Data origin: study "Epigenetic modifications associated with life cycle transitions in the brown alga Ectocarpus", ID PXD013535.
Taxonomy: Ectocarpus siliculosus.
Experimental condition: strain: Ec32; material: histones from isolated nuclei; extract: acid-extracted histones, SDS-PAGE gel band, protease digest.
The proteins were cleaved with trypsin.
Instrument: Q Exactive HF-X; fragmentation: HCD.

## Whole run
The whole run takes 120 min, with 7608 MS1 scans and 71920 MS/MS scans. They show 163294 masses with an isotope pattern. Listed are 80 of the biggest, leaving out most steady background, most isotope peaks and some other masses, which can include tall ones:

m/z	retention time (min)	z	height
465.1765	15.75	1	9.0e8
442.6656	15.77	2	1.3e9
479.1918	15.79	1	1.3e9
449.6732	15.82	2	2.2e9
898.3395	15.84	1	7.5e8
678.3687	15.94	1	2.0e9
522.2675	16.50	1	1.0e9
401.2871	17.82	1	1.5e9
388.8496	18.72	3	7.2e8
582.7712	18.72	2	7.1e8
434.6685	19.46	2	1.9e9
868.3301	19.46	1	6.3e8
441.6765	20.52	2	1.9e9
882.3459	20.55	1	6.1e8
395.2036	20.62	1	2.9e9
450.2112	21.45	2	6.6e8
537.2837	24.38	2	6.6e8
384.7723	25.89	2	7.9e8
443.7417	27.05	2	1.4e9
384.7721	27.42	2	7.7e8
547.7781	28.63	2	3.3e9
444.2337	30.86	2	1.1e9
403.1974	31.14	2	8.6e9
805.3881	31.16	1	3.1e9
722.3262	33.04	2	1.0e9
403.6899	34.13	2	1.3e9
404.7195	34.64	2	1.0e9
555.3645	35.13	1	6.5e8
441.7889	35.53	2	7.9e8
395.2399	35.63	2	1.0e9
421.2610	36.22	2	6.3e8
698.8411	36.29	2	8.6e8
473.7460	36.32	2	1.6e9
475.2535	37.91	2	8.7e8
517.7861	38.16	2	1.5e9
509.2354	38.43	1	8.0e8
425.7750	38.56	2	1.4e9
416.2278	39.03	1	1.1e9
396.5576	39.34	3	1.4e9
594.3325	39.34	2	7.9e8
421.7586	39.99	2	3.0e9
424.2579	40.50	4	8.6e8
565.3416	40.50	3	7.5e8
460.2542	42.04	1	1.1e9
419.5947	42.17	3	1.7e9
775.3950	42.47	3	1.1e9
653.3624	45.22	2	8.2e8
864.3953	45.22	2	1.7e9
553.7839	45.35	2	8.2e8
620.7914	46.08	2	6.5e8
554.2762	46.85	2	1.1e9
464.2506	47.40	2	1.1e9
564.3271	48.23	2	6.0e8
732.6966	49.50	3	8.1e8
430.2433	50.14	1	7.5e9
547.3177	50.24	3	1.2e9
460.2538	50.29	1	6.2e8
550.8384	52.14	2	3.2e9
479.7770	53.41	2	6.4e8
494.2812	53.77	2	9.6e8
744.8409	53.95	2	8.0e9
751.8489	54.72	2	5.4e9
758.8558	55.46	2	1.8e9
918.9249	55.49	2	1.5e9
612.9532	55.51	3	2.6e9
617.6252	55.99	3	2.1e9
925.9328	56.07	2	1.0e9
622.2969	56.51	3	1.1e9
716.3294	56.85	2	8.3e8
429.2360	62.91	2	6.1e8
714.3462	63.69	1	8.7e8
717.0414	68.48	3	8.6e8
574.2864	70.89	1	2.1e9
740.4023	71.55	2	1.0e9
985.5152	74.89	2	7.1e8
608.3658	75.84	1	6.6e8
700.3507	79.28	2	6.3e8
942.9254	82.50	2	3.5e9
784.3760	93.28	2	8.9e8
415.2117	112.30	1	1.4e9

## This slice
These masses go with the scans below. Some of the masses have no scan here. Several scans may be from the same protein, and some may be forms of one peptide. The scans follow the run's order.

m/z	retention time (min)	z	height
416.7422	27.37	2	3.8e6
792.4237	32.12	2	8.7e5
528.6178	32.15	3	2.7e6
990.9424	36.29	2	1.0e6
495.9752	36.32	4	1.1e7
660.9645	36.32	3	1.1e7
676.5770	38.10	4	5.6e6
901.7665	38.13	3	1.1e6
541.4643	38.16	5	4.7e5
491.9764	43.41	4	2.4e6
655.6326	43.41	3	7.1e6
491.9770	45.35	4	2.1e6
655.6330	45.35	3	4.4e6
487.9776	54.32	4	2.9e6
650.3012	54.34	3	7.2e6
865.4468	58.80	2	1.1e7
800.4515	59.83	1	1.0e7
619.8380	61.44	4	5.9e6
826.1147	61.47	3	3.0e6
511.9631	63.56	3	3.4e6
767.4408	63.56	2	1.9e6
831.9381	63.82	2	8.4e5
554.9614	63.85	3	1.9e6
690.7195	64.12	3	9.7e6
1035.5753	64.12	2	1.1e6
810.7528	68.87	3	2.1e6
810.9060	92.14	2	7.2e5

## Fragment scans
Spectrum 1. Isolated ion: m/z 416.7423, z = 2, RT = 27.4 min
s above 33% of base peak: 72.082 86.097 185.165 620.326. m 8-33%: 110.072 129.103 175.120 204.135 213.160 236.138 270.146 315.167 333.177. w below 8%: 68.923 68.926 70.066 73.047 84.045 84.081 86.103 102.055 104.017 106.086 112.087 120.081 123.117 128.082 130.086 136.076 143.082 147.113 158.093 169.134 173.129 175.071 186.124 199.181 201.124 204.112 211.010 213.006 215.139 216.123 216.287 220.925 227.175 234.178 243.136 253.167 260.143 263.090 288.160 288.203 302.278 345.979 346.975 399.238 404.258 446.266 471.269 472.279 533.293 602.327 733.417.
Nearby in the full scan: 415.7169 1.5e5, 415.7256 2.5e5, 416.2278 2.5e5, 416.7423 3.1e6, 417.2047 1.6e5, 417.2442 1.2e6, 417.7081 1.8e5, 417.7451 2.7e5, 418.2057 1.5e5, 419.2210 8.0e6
Ion assignments: {"y1 +K": 147.11, "y2 +G": 204.14, "y3 +E": 333.18, "y4 +I": 446.27, "y5 +S": 533.29, "y6 +S": 620.33, "y7 +I": 733.42, "b2 +VI": 213.16, "y1-H2O": 129.10, "y1-NH3": 130.09, "y2-H2O": 186.12, "y3-H2O": 315.17, "a2": 185.17, "int IS-CO": 173.13, "int SS": 175.07, "int IS": 201.12, "int IE-CO": 215.14, "int IE": 243.14, "imm. V": 72.08, "imm. E-H2O": 84.05, "imm. K-NH3": 84.08, "imm. L/I": 86.10, "imm. E": 102.06}
ID: VISSIEGK, probability 99%
Protein: 14-3-3-like protein (1433:1, D7FN58)

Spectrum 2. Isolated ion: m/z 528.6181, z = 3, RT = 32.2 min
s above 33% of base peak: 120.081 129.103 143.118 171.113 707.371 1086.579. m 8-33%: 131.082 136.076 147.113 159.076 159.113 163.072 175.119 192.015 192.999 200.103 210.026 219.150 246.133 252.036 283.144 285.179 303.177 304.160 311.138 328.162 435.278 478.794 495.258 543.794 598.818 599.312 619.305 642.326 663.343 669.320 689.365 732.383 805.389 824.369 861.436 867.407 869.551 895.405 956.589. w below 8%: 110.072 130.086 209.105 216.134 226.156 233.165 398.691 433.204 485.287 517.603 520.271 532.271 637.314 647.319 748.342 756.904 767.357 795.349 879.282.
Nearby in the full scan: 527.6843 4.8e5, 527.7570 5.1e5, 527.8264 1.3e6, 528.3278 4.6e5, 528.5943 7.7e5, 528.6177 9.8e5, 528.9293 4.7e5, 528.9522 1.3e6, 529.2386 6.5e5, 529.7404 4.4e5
Ion assignments: {"y1 +R": 175.12, "y2 +E": 304.16, "y3 +E": 433.20, "y4 +V": 532.27, "y5 +S": 619.31, "y6 +L": 732.38, "y7 +E": 861.44, "y9 +PK": 1086.58, "y9^2": 543.79, "y12^2 +AQQ": 707.37, "y13^2 +V": 756.90, "b2 +AV": 171.11, "y10-H2O^2": 598.82, "y10-NH3^2": 599.31, "y11-NH3^2": 663.34, "a2": 143.12, "int AQQ": 328.16}
ID: AVAQQPKELSVEER, probability 99%
Protein: 14-3-3-like protein (1433:1, D7FN58)

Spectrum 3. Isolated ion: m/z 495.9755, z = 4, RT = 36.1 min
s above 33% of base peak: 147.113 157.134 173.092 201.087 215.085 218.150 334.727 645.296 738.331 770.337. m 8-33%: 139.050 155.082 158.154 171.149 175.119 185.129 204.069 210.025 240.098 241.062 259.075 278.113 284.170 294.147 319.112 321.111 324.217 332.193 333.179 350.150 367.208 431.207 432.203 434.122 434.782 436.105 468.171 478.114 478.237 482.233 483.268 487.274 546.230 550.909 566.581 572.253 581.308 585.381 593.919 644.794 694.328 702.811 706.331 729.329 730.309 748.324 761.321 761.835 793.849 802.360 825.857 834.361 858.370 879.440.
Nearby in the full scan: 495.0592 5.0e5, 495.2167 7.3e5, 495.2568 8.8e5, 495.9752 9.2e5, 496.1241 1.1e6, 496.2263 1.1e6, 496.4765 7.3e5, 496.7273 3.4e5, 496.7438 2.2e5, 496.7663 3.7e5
Ion assignments: {"y1 +K": 147.11, "y2 +M[+15.9949]": 294.15, "y3 +H": 431.21, "y4 +D": 546.23, "y5 +V": 645.30, "y12^2": 770.34, "y13^2 +Q": 834.36, "b2 +LA": 185.13, "y3-CH4SO": 367.21, "y4-CH4SO": 482.23, "y5-CH4SO": 581.31, "y12-CH4SO^2": 738.33, "y12-H2O^2": 761.32, "y13-CH4SO^2": 802.36, "y13-NH3^2": 825.86, "a2": 157.13}
ID: LAEQAERFDEM[+15.9949]VDHM[+15.9949]K, probability 99%
Protein: 14-3-3-like protein (1433:1, D7FN58)

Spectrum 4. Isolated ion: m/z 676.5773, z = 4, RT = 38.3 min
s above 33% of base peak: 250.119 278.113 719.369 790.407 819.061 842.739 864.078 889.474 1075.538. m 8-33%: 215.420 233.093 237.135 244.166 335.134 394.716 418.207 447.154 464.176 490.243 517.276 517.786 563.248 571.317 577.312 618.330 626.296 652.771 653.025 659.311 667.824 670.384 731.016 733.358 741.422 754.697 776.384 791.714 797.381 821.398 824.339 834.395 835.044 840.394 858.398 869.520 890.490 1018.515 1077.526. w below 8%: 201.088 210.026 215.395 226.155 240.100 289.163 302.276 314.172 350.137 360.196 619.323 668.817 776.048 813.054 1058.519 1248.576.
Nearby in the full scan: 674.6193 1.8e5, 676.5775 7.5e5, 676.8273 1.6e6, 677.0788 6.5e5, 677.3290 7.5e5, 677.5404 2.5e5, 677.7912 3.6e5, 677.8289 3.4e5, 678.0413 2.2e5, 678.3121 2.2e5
Ion assignments: {"y2 +PK": 244.17, "y5 +AQQ": 571.32, "y6 +V": 670.38, "y7 +A": 741.42, "y8 +K": 869.52, "y10^2 +HM[+15.9949]": 577.31, "y18^3": 731.02, "y19^3 +A": 754.70, "y20^3 +Q": 797.38, "y21^3 +E": 840.39, "y22^3 +A": 864.08, "b3 +LAE": 314.17, "b14^3": 563.25, "y2-H2O": 226.16}
ID: LAEQAERFDEM[+15.9949]VDHM[+15.9949]KAVAQQPK, probability 99%
Protein: 14-3-3-like protein (1433:1, D7FN58)

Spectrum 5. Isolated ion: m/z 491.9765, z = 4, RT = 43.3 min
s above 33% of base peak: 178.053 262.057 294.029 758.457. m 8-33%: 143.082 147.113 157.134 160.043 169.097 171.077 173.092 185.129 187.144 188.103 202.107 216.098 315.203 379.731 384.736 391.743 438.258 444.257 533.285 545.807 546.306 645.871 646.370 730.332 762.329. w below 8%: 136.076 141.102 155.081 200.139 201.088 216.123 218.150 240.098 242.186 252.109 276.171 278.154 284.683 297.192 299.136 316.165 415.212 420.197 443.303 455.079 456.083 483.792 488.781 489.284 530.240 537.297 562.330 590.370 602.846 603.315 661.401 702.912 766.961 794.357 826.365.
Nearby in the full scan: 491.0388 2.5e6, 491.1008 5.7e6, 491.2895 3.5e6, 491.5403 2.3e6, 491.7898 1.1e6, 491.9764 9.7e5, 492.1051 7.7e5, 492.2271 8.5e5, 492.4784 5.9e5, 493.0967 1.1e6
Relative to scan 3, this peptide measures about 16.00 Da lighter. Shared peaks include scan 3's b2 and y1. Moved by the same mass, divided by the ion's charge: scan 3's y2 to 278.15, y3 to 415.21, y4 to 530.24, y12^2 to 762.33, y13^2 to 826.37.
Ion assignments: {"y1 +K": 147.11, "y2 +M": 278.15, "y3 +H": 415.21, "y4 +D": 530.24, "y12^2": 762.33, "y13^2 +Q": 826.37, "b2 +LA": 185.13, "y12-CH4SO^2": 730.33, "a2": 157.13}
ID: LAEQAERFDEM[+15.9949]VDHMK, probability 90%
Protein: 14-3-3-like protein (1433:1, D7FN58)

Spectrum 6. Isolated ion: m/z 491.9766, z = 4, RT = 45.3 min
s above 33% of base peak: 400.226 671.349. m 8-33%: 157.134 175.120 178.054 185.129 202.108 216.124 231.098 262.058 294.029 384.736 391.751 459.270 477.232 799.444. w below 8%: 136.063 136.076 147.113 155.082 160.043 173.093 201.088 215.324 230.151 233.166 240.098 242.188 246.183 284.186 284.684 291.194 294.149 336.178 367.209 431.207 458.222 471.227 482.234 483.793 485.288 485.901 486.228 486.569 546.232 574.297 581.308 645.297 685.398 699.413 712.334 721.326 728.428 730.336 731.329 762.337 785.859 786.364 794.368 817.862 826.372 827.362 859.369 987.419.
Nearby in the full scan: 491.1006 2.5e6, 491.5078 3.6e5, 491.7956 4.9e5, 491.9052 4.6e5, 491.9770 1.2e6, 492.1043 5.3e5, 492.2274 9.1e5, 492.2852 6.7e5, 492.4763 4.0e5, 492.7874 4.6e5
Same precursor as scan 5, but 2 min later. A modification may sit on another residue here, which would move the fragments between the two sites. Recurring here: that scan's b2, y1, y12^2 and y13^2.
Ion assignments: {"y1 +K": 147.11, "y2 +M[+15.9949]": 294.15, "y3 +H": 431.21, "y4 +D": 546.23, "y5 +V": 645.30, "y12^2": 762.34, "y13^2 +Q": 826.37, "b2 +LA": 185.13, "y2-CH4SO": 230.15, "y3-CH4SO": 367.21, "y4-CH4SO": 482.23, "y5-CH4SO": 581.31, "y12-CH4SO^2": 730.34, "y13-CH4SO^2": 794.37, "a2": 157.13}
ID: LAEQAERFDEMVDHM[+15.9949]K, probability 90%
Protein: 14-3-3-like protein (1433:1, D7FN58)

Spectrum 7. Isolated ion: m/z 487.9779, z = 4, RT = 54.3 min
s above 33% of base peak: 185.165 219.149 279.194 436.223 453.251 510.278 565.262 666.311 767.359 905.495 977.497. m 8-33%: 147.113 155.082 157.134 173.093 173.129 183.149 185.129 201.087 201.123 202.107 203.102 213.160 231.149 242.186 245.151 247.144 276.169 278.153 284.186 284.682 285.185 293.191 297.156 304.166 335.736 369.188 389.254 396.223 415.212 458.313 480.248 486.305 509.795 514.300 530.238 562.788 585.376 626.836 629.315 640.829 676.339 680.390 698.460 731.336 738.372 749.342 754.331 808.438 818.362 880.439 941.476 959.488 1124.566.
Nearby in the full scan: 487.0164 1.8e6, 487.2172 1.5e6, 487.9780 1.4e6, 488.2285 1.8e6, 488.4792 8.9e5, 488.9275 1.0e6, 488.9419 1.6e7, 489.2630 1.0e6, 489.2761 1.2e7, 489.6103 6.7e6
Against scan 5, this peptide measures about 15.99 Da lighter. The peaks in common include that scan's b2, y1, y2, y3 and y4. Shifted by that mass, divided by the ion's charge: scan 5's y12^2 to 754.33, y13^2 to 818.36.
Ion assignments: {"y1 +K": 147.11, "y2 +M": 278.15, "y3 +H": 415.21, "y4 +D": 530.24, "y5 +V": 629.32, "y12^2": 754.33, "y13^2 +Q": 818.36, "b2 +LA": 185.13, "a2": 157.13}
ID: LAEQAERFDEMVDHMK, probability 90%
Protein: 14-3-3-like protein (1433:1, D7FN58)

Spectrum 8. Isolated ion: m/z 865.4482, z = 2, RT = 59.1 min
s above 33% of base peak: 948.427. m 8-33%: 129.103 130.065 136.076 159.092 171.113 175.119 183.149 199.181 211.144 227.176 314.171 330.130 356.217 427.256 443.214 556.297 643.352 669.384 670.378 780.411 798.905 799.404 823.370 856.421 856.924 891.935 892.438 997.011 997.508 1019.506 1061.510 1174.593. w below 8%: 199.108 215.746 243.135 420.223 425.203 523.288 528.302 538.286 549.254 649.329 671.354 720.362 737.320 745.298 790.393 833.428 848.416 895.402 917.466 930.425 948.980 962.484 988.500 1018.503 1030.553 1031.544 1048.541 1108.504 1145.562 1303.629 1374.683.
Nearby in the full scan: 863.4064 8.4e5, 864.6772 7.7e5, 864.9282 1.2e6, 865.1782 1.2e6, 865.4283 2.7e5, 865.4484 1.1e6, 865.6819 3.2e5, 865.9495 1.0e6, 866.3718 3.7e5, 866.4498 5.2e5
Ion assignments: {"y5": 549.25, "y9": 948.43, "y10 +I": 1061.51, "y11 +L": 1174.59, "y12 +E": 1303.63, "y13 +A": 1374.68, "b2 +II": 227.18, "b3 +E": 356.22, "b4 +A": 427.26, "b5 +E": 556.30, "b6 +L": 669.38, "y1-H2O": 129.10, "y9-H2O": 930.43, "b5-H2O": 538.29, "a2": 199.18, "a5": 528.30, "precursor-NH3^2": 856.92, "int IEA": 314.17, "int EAE": 330.13, "int IEAE": 443.21}
ID: IIEAELIPNSTSEEGK, probability 99%
Protein: 14-3-3-like protein (1433:1, D7FN58)
Likely interfering peptide: TPPAGVFYQGWSATPIANGSLGHDIHHPRGDAK (4+, m/z 864.43): b2 199.11, b6 523.29, y6 643.35, y7 780.41, y8 917.47, b10 1018.50, y9 1030.55

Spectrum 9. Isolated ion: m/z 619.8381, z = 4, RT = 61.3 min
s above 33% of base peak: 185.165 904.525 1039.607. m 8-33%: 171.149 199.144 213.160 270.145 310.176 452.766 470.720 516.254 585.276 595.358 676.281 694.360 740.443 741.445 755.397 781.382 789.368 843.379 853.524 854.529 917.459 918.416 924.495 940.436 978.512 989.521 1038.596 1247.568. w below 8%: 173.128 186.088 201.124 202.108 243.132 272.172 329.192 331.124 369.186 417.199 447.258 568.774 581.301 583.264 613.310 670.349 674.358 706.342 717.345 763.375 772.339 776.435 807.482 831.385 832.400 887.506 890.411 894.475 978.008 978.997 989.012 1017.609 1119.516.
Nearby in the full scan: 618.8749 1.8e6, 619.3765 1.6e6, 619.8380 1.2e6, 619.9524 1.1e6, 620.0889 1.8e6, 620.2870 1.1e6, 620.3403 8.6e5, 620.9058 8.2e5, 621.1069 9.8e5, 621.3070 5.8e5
Ion assignments: {"y2 +YK": 310.18, "y4 +RD": 581.30, "y7 +PLI": 904.53, "y7^2": 452.77, "y8 +L": 1017.61, "y16^2": 924.50, "y17^2 +E": 989.01, "y20^3 +SSI": 755.40, "b2 +VI": 213.16, "y7-NH3": 887.51, "a2": 185.17, "int SDQ": 331.12, "int SSIE": 417.20, "int PLIRD": 595.36, "y17^2+i": 989.52}
ID: VISSIEGKDTVSDQLPLIRDYK, probability 90%
Protein: 14-3-3-like protein (1433:1, D7FN58)

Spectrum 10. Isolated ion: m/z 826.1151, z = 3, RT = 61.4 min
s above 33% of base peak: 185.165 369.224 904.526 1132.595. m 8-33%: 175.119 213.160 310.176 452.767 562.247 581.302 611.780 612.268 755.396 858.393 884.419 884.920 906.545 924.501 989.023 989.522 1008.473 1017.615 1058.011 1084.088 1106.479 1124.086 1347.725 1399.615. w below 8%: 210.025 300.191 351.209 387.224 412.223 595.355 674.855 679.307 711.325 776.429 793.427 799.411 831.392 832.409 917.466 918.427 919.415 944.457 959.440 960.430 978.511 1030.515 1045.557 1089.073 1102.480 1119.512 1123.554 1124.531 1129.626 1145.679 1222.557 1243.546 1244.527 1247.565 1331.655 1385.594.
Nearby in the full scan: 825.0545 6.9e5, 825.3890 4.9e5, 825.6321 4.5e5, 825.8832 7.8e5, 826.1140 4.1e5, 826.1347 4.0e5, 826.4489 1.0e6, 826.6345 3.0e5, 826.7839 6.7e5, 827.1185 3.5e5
Same neutral mass as scan 9, in a different charge state and at about the same time. Recurring here: scan 9's y2, y4, y7, y7^2, y8, y16^2, y17^2 and y20^3.
Ion assignments: {"y2 +YK": 310.18, "y4 +RD": 581.30, "y7 +PLI": 904.53, "y7^2": 452.77, "y8 +L": 1017.62, "y9 +Q": 1145.68, "y11 +SD": 1347.73, "y16^2": 924.50, "y17^2 +E": 989.02, "y18^2 +I": 1045.56, "y19^2 +S": 1089.07, "y20^2 +S": 1132.60, "y20^3": 755.40, "b2 +VI": 213.16, "b3 +S": 300.19, "b4 +S": 387.22, "b11": 1129.63, "b13 +SD": 1331.66, "b20^2": 1084.09, "y20-NH3^2": 1124.09, "a2": 185.17, "int PLIRD": 595.36, "y17^2+i": 989.52}
ID: VISSIEGKDTVSDQLPLIRDYK, probability 99%
Protein: 14-3-3-like protein (1433:1, D7FN58)

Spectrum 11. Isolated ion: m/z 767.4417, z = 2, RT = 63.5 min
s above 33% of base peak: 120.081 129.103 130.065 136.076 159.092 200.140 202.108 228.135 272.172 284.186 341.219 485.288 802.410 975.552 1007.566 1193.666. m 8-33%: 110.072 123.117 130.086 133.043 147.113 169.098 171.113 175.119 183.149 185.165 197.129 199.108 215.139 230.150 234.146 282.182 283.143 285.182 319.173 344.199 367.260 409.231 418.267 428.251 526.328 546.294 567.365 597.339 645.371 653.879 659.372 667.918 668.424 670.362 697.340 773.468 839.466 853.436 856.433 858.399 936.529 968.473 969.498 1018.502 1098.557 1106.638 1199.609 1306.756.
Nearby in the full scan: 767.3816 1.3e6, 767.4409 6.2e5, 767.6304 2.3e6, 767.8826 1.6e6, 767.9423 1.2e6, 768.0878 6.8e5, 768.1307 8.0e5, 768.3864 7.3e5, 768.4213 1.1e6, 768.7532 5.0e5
Ion assignments: {"y1 +R": 175.12, "y3 +GS": 319.17, "y6 +NVI": 645.37, "y7 +K": 773.47, "y8 +Y": 936.53, "y9 +A": 1007.57, "y10 +V": 1106.64, "y11 +S": 1193.67, "y11^2": 597.34, "y12 +L": 1306.76, "y12^2": 653.88, "b2 +NL": 228.14, "b3 +L": 341.22, "b4 +S": 428.25, "a2": 200.14, "imm. Y": 136.08}
ID: NLLSVAYKNVIGSR, probability 99%
Protein: 14-3-3-like protein (1433:1, D7FN58)

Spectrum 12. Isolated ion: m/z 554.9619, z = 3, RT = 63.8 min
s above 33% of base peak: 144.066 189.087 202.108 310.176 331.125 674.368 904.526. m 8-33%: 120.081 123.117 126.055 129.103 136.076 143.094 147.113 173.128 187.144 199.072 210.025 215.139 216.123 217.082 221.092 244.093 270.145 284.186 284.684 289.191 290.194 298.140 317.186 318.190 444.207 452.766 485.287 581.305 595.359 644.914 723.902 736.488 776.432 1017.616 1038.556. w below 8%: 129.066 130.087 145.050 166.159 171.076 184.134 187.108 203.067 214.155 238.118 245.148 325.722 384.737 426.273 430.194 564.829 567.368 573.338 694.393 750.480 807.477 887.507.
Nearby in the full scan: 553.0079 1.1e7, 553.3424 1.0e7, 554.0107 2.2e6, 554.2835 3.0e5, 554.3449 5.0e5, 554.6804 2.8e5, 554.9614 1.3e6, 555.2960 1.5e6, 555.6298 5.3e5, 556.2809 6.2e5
Relative to scan 9, the neutral mass is about 813.46 Da lighter. Shared peaks include that scan's y2, y4, y7, y7^2 and y8.
Ion assignments: {"y1 +K": 147.11, "y2 +Y": 310.18, "y4 +RD": 581.31, "y5 +I": 694.39, "y6 +L": 807.48, "y7 +P": 904.53, "y7^2": 452.77, "y8 +L": 1017.62, "y9^2 +Q": 573.34, "y11^2 +SD": 674.37, "y12^2 +V": 723.90, "b2 +DT": 217.08, "y1-H2O": 129.10, "y1-NH3": 130.09, "y7-NH3": 887.51, "y9-NH3^2": 564.83, "b2-H2O": 199.07, "b3-H2O": 298.14, "a2": 189.09, "int VS": 187.11, "int SD": 203.07, "int DQ": 244.09, "int SDQ": 331.13, "int VSDQ": 430.19, "int SDQL": 444.21, "int PLIRD": 595.36, "imm. Y": 136.08}
ID: DTVSDQLPLIRDYK, probability 99%
Protein: 14-3-3-like protein (1433:1, D7FN58)

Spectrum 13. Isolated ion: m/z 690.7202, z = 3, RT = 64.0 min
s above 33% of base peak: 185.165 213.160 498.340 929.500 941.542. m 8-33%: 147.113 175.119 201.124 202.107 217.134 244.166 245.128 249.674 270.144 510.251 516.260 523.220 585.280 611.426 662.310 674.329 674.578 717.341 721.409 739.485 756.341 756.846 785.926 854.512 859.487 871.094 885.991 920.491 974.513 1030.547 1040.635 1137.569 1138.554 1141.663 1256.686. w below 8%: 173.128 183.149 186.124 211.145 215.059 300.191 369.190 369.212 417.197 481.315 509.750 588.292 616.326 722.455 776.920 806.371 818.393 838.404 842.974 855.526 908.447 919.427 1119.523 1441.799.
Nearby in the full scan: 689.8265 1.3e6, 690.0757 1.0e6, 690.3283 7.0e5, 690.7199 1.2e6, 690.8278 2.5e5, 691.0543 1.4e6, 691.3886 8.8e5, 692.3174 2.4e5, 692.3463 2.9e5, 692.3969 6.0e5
Against scan 9, the neutral mass is about 406.18 Da lighter. Recurring here: that scan's b2. Moved by the same mass, divided by the ion's charge: scan 9's y4 to 175.12 (y1 here), y7 to 498.34 (y4 here), y7^2 to 249.67 (y4^2 here), y8 to 611.43 (y5 here), y16^2 to 721.41 (y13^2 here).
Ion assignments: {"y1 +R": 175.12, "y4 +PLI": 498.34, "y4^2": 249.67, "y5 +L": 611.43, "y6 +Q": 739.49, "y7 +D": 854.51, "y8 +S": 941.54, "y10 +TV": 1141.66, "y11 +D": 1256.69, "y13 +GK": 1441.80, "y13^2": 721.41, "y14^2 +E": 785.93, "y16^2 +SI": 885.99, "b2 +VI": 213.16, "b3 +S": 300.19, "b9": 929.50, "b10 +T": 1030.55, "y4-NH3": 481.32, "y6-NH3": 722.46, "y14-H2O^2": 776.92, "y17-H2O^2": 920.49, "b4-H2O": 369.21, "a2": 185.17, "int IS-CO": 173.13, "int LP-CO": 183.15, "int GK": 186.12, "int IS": 201.12, "int LP": 211.15, "int SSIE": 417.20}
ID: VISSIEGKDTVSDQLPLIR, probability 99%
Protein: 14-3-3-like protein (1433:1, D7FN58)

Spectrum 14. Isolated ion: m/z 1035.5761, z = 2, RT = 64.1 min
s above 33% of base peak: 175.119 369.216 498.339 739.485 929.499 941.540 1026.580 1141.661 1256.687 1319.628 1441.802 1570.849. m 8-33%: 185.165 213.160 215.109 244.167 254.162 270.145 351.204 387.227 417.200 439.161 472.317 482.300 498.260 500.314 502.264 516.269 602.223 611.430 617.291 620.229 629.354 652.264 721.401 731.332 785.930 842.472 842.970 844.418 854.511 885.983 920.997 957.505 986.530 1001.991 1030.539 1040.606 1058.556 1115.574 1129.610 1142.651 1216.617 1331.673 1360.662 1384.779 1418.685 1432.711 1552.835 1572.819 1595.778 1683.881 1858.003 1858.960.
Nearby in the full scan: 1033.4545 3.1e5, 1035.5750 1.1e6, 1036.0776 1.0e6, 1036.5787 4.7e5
The same neutral mass as scan 13, in a different charge state and at about the same time. Shared peaks include that scan's y7, y8, y10, y11, y13, y13^2, y14^2 and y16^2.
Ion assignments: {"y1 +R": 175.12, "y4 +PLI": 498.34, "y5 +L": 611.43, "y6 +Q": 739.49, "y7 +D": 854.51, "y8 +S": 941.54, "y9 +V": 1040.61, "y10 +T": 1141.66, "y11 +D": 1256.69, "y12 +K": 1384.78, "y13 +G": 1441.80, "y13^2": 721.40, "y14 +E": 1570.85, "y14^2": 785.93, "y15^2 +I": 842.47, "y16^2 +S": 885.98, "y17 +S": 1858.00, "b2 +VI": 213.16, "b4 +SS": 387.23, "b5 +I": 500.31, "b6 +E": 629.35, "b9 +GKD": 929.50, "b10 +T": 1030.54, "b11 +V": 1129.61, "b13 +SD": 1331.67, "b15 +QL": 1572.82, "y14-H2O": 1552.84, "y17-NH3^2": 921.00, "b4-H2O": 369.22, "b5-H2O": 482.30, "a2": 185.17, "a5": 472.32, "precursor-H2O^2": 1026.58, "int SSIE": 417.20, "y15^2+i": 842.97}
ID: VISSIEGKDTVSDQLPLIR, probability 99%
Protein: 14-3-3-like protein (1433:1, D7FN58)

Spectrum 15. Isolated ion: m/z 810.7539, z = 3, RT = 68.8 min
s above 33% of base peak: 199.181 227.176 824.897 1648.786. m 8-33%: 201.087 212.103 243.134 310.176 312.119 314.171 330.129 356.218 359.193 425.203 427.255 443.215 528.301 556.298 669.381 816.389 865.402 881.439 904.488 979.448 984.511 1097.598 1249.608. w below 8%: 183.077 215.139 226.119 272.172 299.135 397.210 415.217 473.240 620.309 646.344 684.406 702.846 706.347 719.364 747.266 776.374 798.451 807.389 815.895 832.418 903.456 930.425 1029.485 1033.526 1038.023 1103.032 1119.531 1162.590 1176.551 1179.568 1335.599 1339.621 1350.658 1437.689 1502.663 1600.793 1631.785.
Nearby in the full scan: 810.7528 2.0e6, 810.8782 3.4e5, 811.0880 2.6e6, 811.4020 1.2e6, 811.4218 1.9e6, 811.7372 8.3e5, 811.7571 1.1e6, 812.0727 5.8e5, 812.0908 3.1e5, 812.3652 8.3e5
Compared with scan 8, the neutral mass is about 700.36 Da heavier. Recurring here: scan 8's b2, b3, b4, b5 and b6. Moved by the same mass: that scan's y5 to 1249.61 (y10 here), y9 to 1648.79 (y14 here).
Ion assignments: {"y2 +YK": 310.18, "y3 +Y": 473.24, "y4 +F": 620.31, "y7 +GKV": 904.49, "y10 +SEE": 1249.61, "y11 +T": 1350.66, "y12 +S": 1437.69, "y13^2 +N": 776.37, "y14 +P": 1648.79, "y14^2": 824.90, "y15^2 +I": 881.44, "y18^2 +AEL": 1038.02, "b2 +II": 227.18, "b3 +E": 356.22, "b4 +A": 427.26, "b5 +E": 556.30, "b6 +L": 669.38, "y14-H2O^2": 815.90, "y14-NH3^2": 816.39, "a2": 199.18, "a5": 528.30, "int EA-H2O": 183.08, "int EA": 201.09, "int PN": 212.10, "int IE-CO": 215.14, "int IE": 243.13, "int PNS": 299.14, "int EAE-H2O": 312.12, "int IEA": 314.17, "int EAE": 330.13, "int IEAE": 443.22}
ID: IIEAELIPNSTSEEGKVFYYK, probability 99%
Protein: 14-3-3-like protein (1433:1, D7FN58)
Likely interfering peptide: RVEVSLNEGLSESEAWSSLPDK (3+, m/z 811.40): y3 359.19, y6 646.34, b6 684.41, b7 798.45, y7 832.42, y8 903.46, b9 984.51, b10 1097.60, y10 1119.53, y12 1335.60

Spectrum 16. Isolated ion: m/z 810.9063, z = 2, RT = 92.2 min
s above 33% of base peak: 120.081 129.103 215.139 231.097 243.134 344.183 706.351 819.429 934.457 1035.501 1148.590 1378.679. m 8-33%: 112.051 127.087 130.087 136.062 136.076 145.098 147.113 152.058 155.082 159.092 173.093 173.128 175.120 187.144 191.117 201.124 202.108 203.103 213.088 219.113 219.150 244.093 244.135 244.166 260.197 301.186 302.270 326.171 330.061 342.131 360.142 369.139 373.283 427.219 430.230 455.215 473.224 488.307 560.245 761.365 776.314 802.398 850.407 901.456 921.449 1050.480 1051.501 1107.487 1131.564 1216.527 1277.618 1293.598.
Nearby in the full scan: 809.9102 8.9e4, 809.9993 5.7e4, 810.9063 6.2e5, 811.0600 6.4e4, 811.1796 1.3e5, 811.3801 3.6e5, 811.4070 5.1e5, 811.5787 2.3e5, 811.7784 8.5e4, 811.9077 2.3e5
Ion assignments: {"y1 +K": 147.11, "y2 +L": 260.20, "y3 +I": 373.28, "y4 +D": 488.31, "y6 +CD": 706.35, "y7 +I": 819.43, "y8 +D": 934.46, "y9 +T": 1035.50, "y10 +L": 1148.59, "y11 +E": 1277.62, "y12 +T": 1378.68, "b2 +IE": 243.13, "b3 +T": 344.18, "b4 +E": 473.22, "y1-H2O": 129.10, "y1-NH3": 130.09, "y10-NH3": 1131.56, "b3-H2O": 326.17, "b4-H2O": 455.22, "a2": 215.14, "int ET-CO": 203.10, "int ET-H2O": 213.09, "int ET": 231.10, "int ETE-H2O": 342.13, "int ETE": 360.14}
ID: IETELTDICDDILK, probability 99%
Protein: 14-3-3-like protein (1433:1, D7FN58)

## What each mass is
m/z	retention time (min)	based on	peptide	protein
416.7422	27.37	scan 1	VISSIEGK	14-3-3-like protein (D7FN58)
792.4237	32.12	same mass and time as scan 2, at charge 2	AVAQQPKELSVEER	14-3-3-like protein (D7FN58)
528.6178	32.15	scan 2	AVAQQPKELSVEER	14-3-3-like protein (D7FN58)
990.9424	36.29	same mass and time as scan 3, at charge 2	LAEQAERFDEM[+15.9949]VDHM[+15.9949]K	14-3-3-like protein (D7FN58)
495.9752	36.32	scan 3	LAEQAERFDEM[+15.9949]VDHM[+15.9949]K	14-3-3-like protein (D7FN58)
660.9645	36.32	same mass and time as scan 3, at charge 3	LAEQAERFDEM[+15.9949]VDHM[+15.9949]K	14-3-3-like protein (D7FN58)
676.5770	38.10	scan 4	LAEQAERFDEM[+15.9949]VDHM[+15.9949]KAVAQQPK	14-3-3-like protein (D7FN58)
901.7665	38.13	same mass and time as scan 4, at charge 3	LAEQAERFDEM[+15.9949]VDHM[+15.9949]KAVAQQPK	14-3-3-like protein (D7FN58)
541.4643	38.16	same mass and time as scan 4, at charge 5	LAEQAERFDEM[+15.9949]VDHM[+15.9949]KAVAQQPK	14-3-3-like protein (D7FN58)
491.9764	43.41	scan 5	LAEQAERFDEM[+15.9949]VDHMK	14-3-3-like protein (D7FN58)
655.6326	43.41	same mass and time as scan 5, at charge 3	LAEQAERFDEM[+15.9949]VDHMK	14-3-3-like protein (D7FN58)
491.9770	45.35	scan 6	LAEQAERFDEMVDHM[+15.9949]K	14-3-3-like protein (D7FN58)
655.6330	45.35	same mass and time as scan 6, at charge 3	LAEQAERFDEMVDHM[+15.9949]K	14-3-3-like protein (D7FN58)
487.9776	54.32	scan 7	LAEQAERFDEMVDHMK	14-3-3-like protein (D7FN58)
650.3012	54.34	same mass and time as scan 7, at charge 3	LAEQAERFDEMVDHMK	14-3-3-like protein (D7FN58)
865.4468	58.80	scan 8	IIEAELIPNSTSEEGK	14-3-3-like protein (D7FN58)
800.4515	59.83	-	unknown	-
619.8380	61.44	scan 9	VISSIEGKDTVSDQLPLIRDYK	14-3-3-like protein (D7FN58)
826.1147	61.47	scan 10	VISSIEGKDTVSDQLPLIRDYK	14-3-3-like protein (D7FN58)
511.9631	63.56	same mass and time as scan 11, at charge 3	NLLSVAYKNVIGSR	14-3-3-like protein (D7FN58)
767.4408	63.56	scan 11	NLLSVAYKNVIGSR	14-3-3-like protein (D7FN58)
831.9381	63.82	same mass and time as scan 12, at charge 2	DTVSDQLPLIRDYK	14-3-3-like protein (D7FN58)
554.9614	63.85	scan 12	DTVSDQLPLIRDYK	14-3-3-like protein (D7FN58)
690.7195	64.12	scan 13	VISSIEGKDTVSDQLPLIR	14-3-3-like protein (D7FN58)
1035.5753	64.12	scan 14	VISSIEGKDTVSDQLPLIR	14-3-3-like protein (D7FN58)
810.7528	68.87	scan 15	IIEAELIPNSTSEEGKVFYYK	14-3-3-like protein (D7FN58)
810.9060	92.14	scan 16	IETELTDICDDILK	14-3-3-like protein (D7FN58)

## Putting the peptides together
- Scans 1, 2, 3, 4, 5, 6, 7, 8, 9, 10, 11, 12, 13, 14, 15 and 16: 11 peptides of 14-3-3-like protein (1433:1, D7FN58). These scans cover residues 13-56, 62-83 and 86-120 of its 250 residues.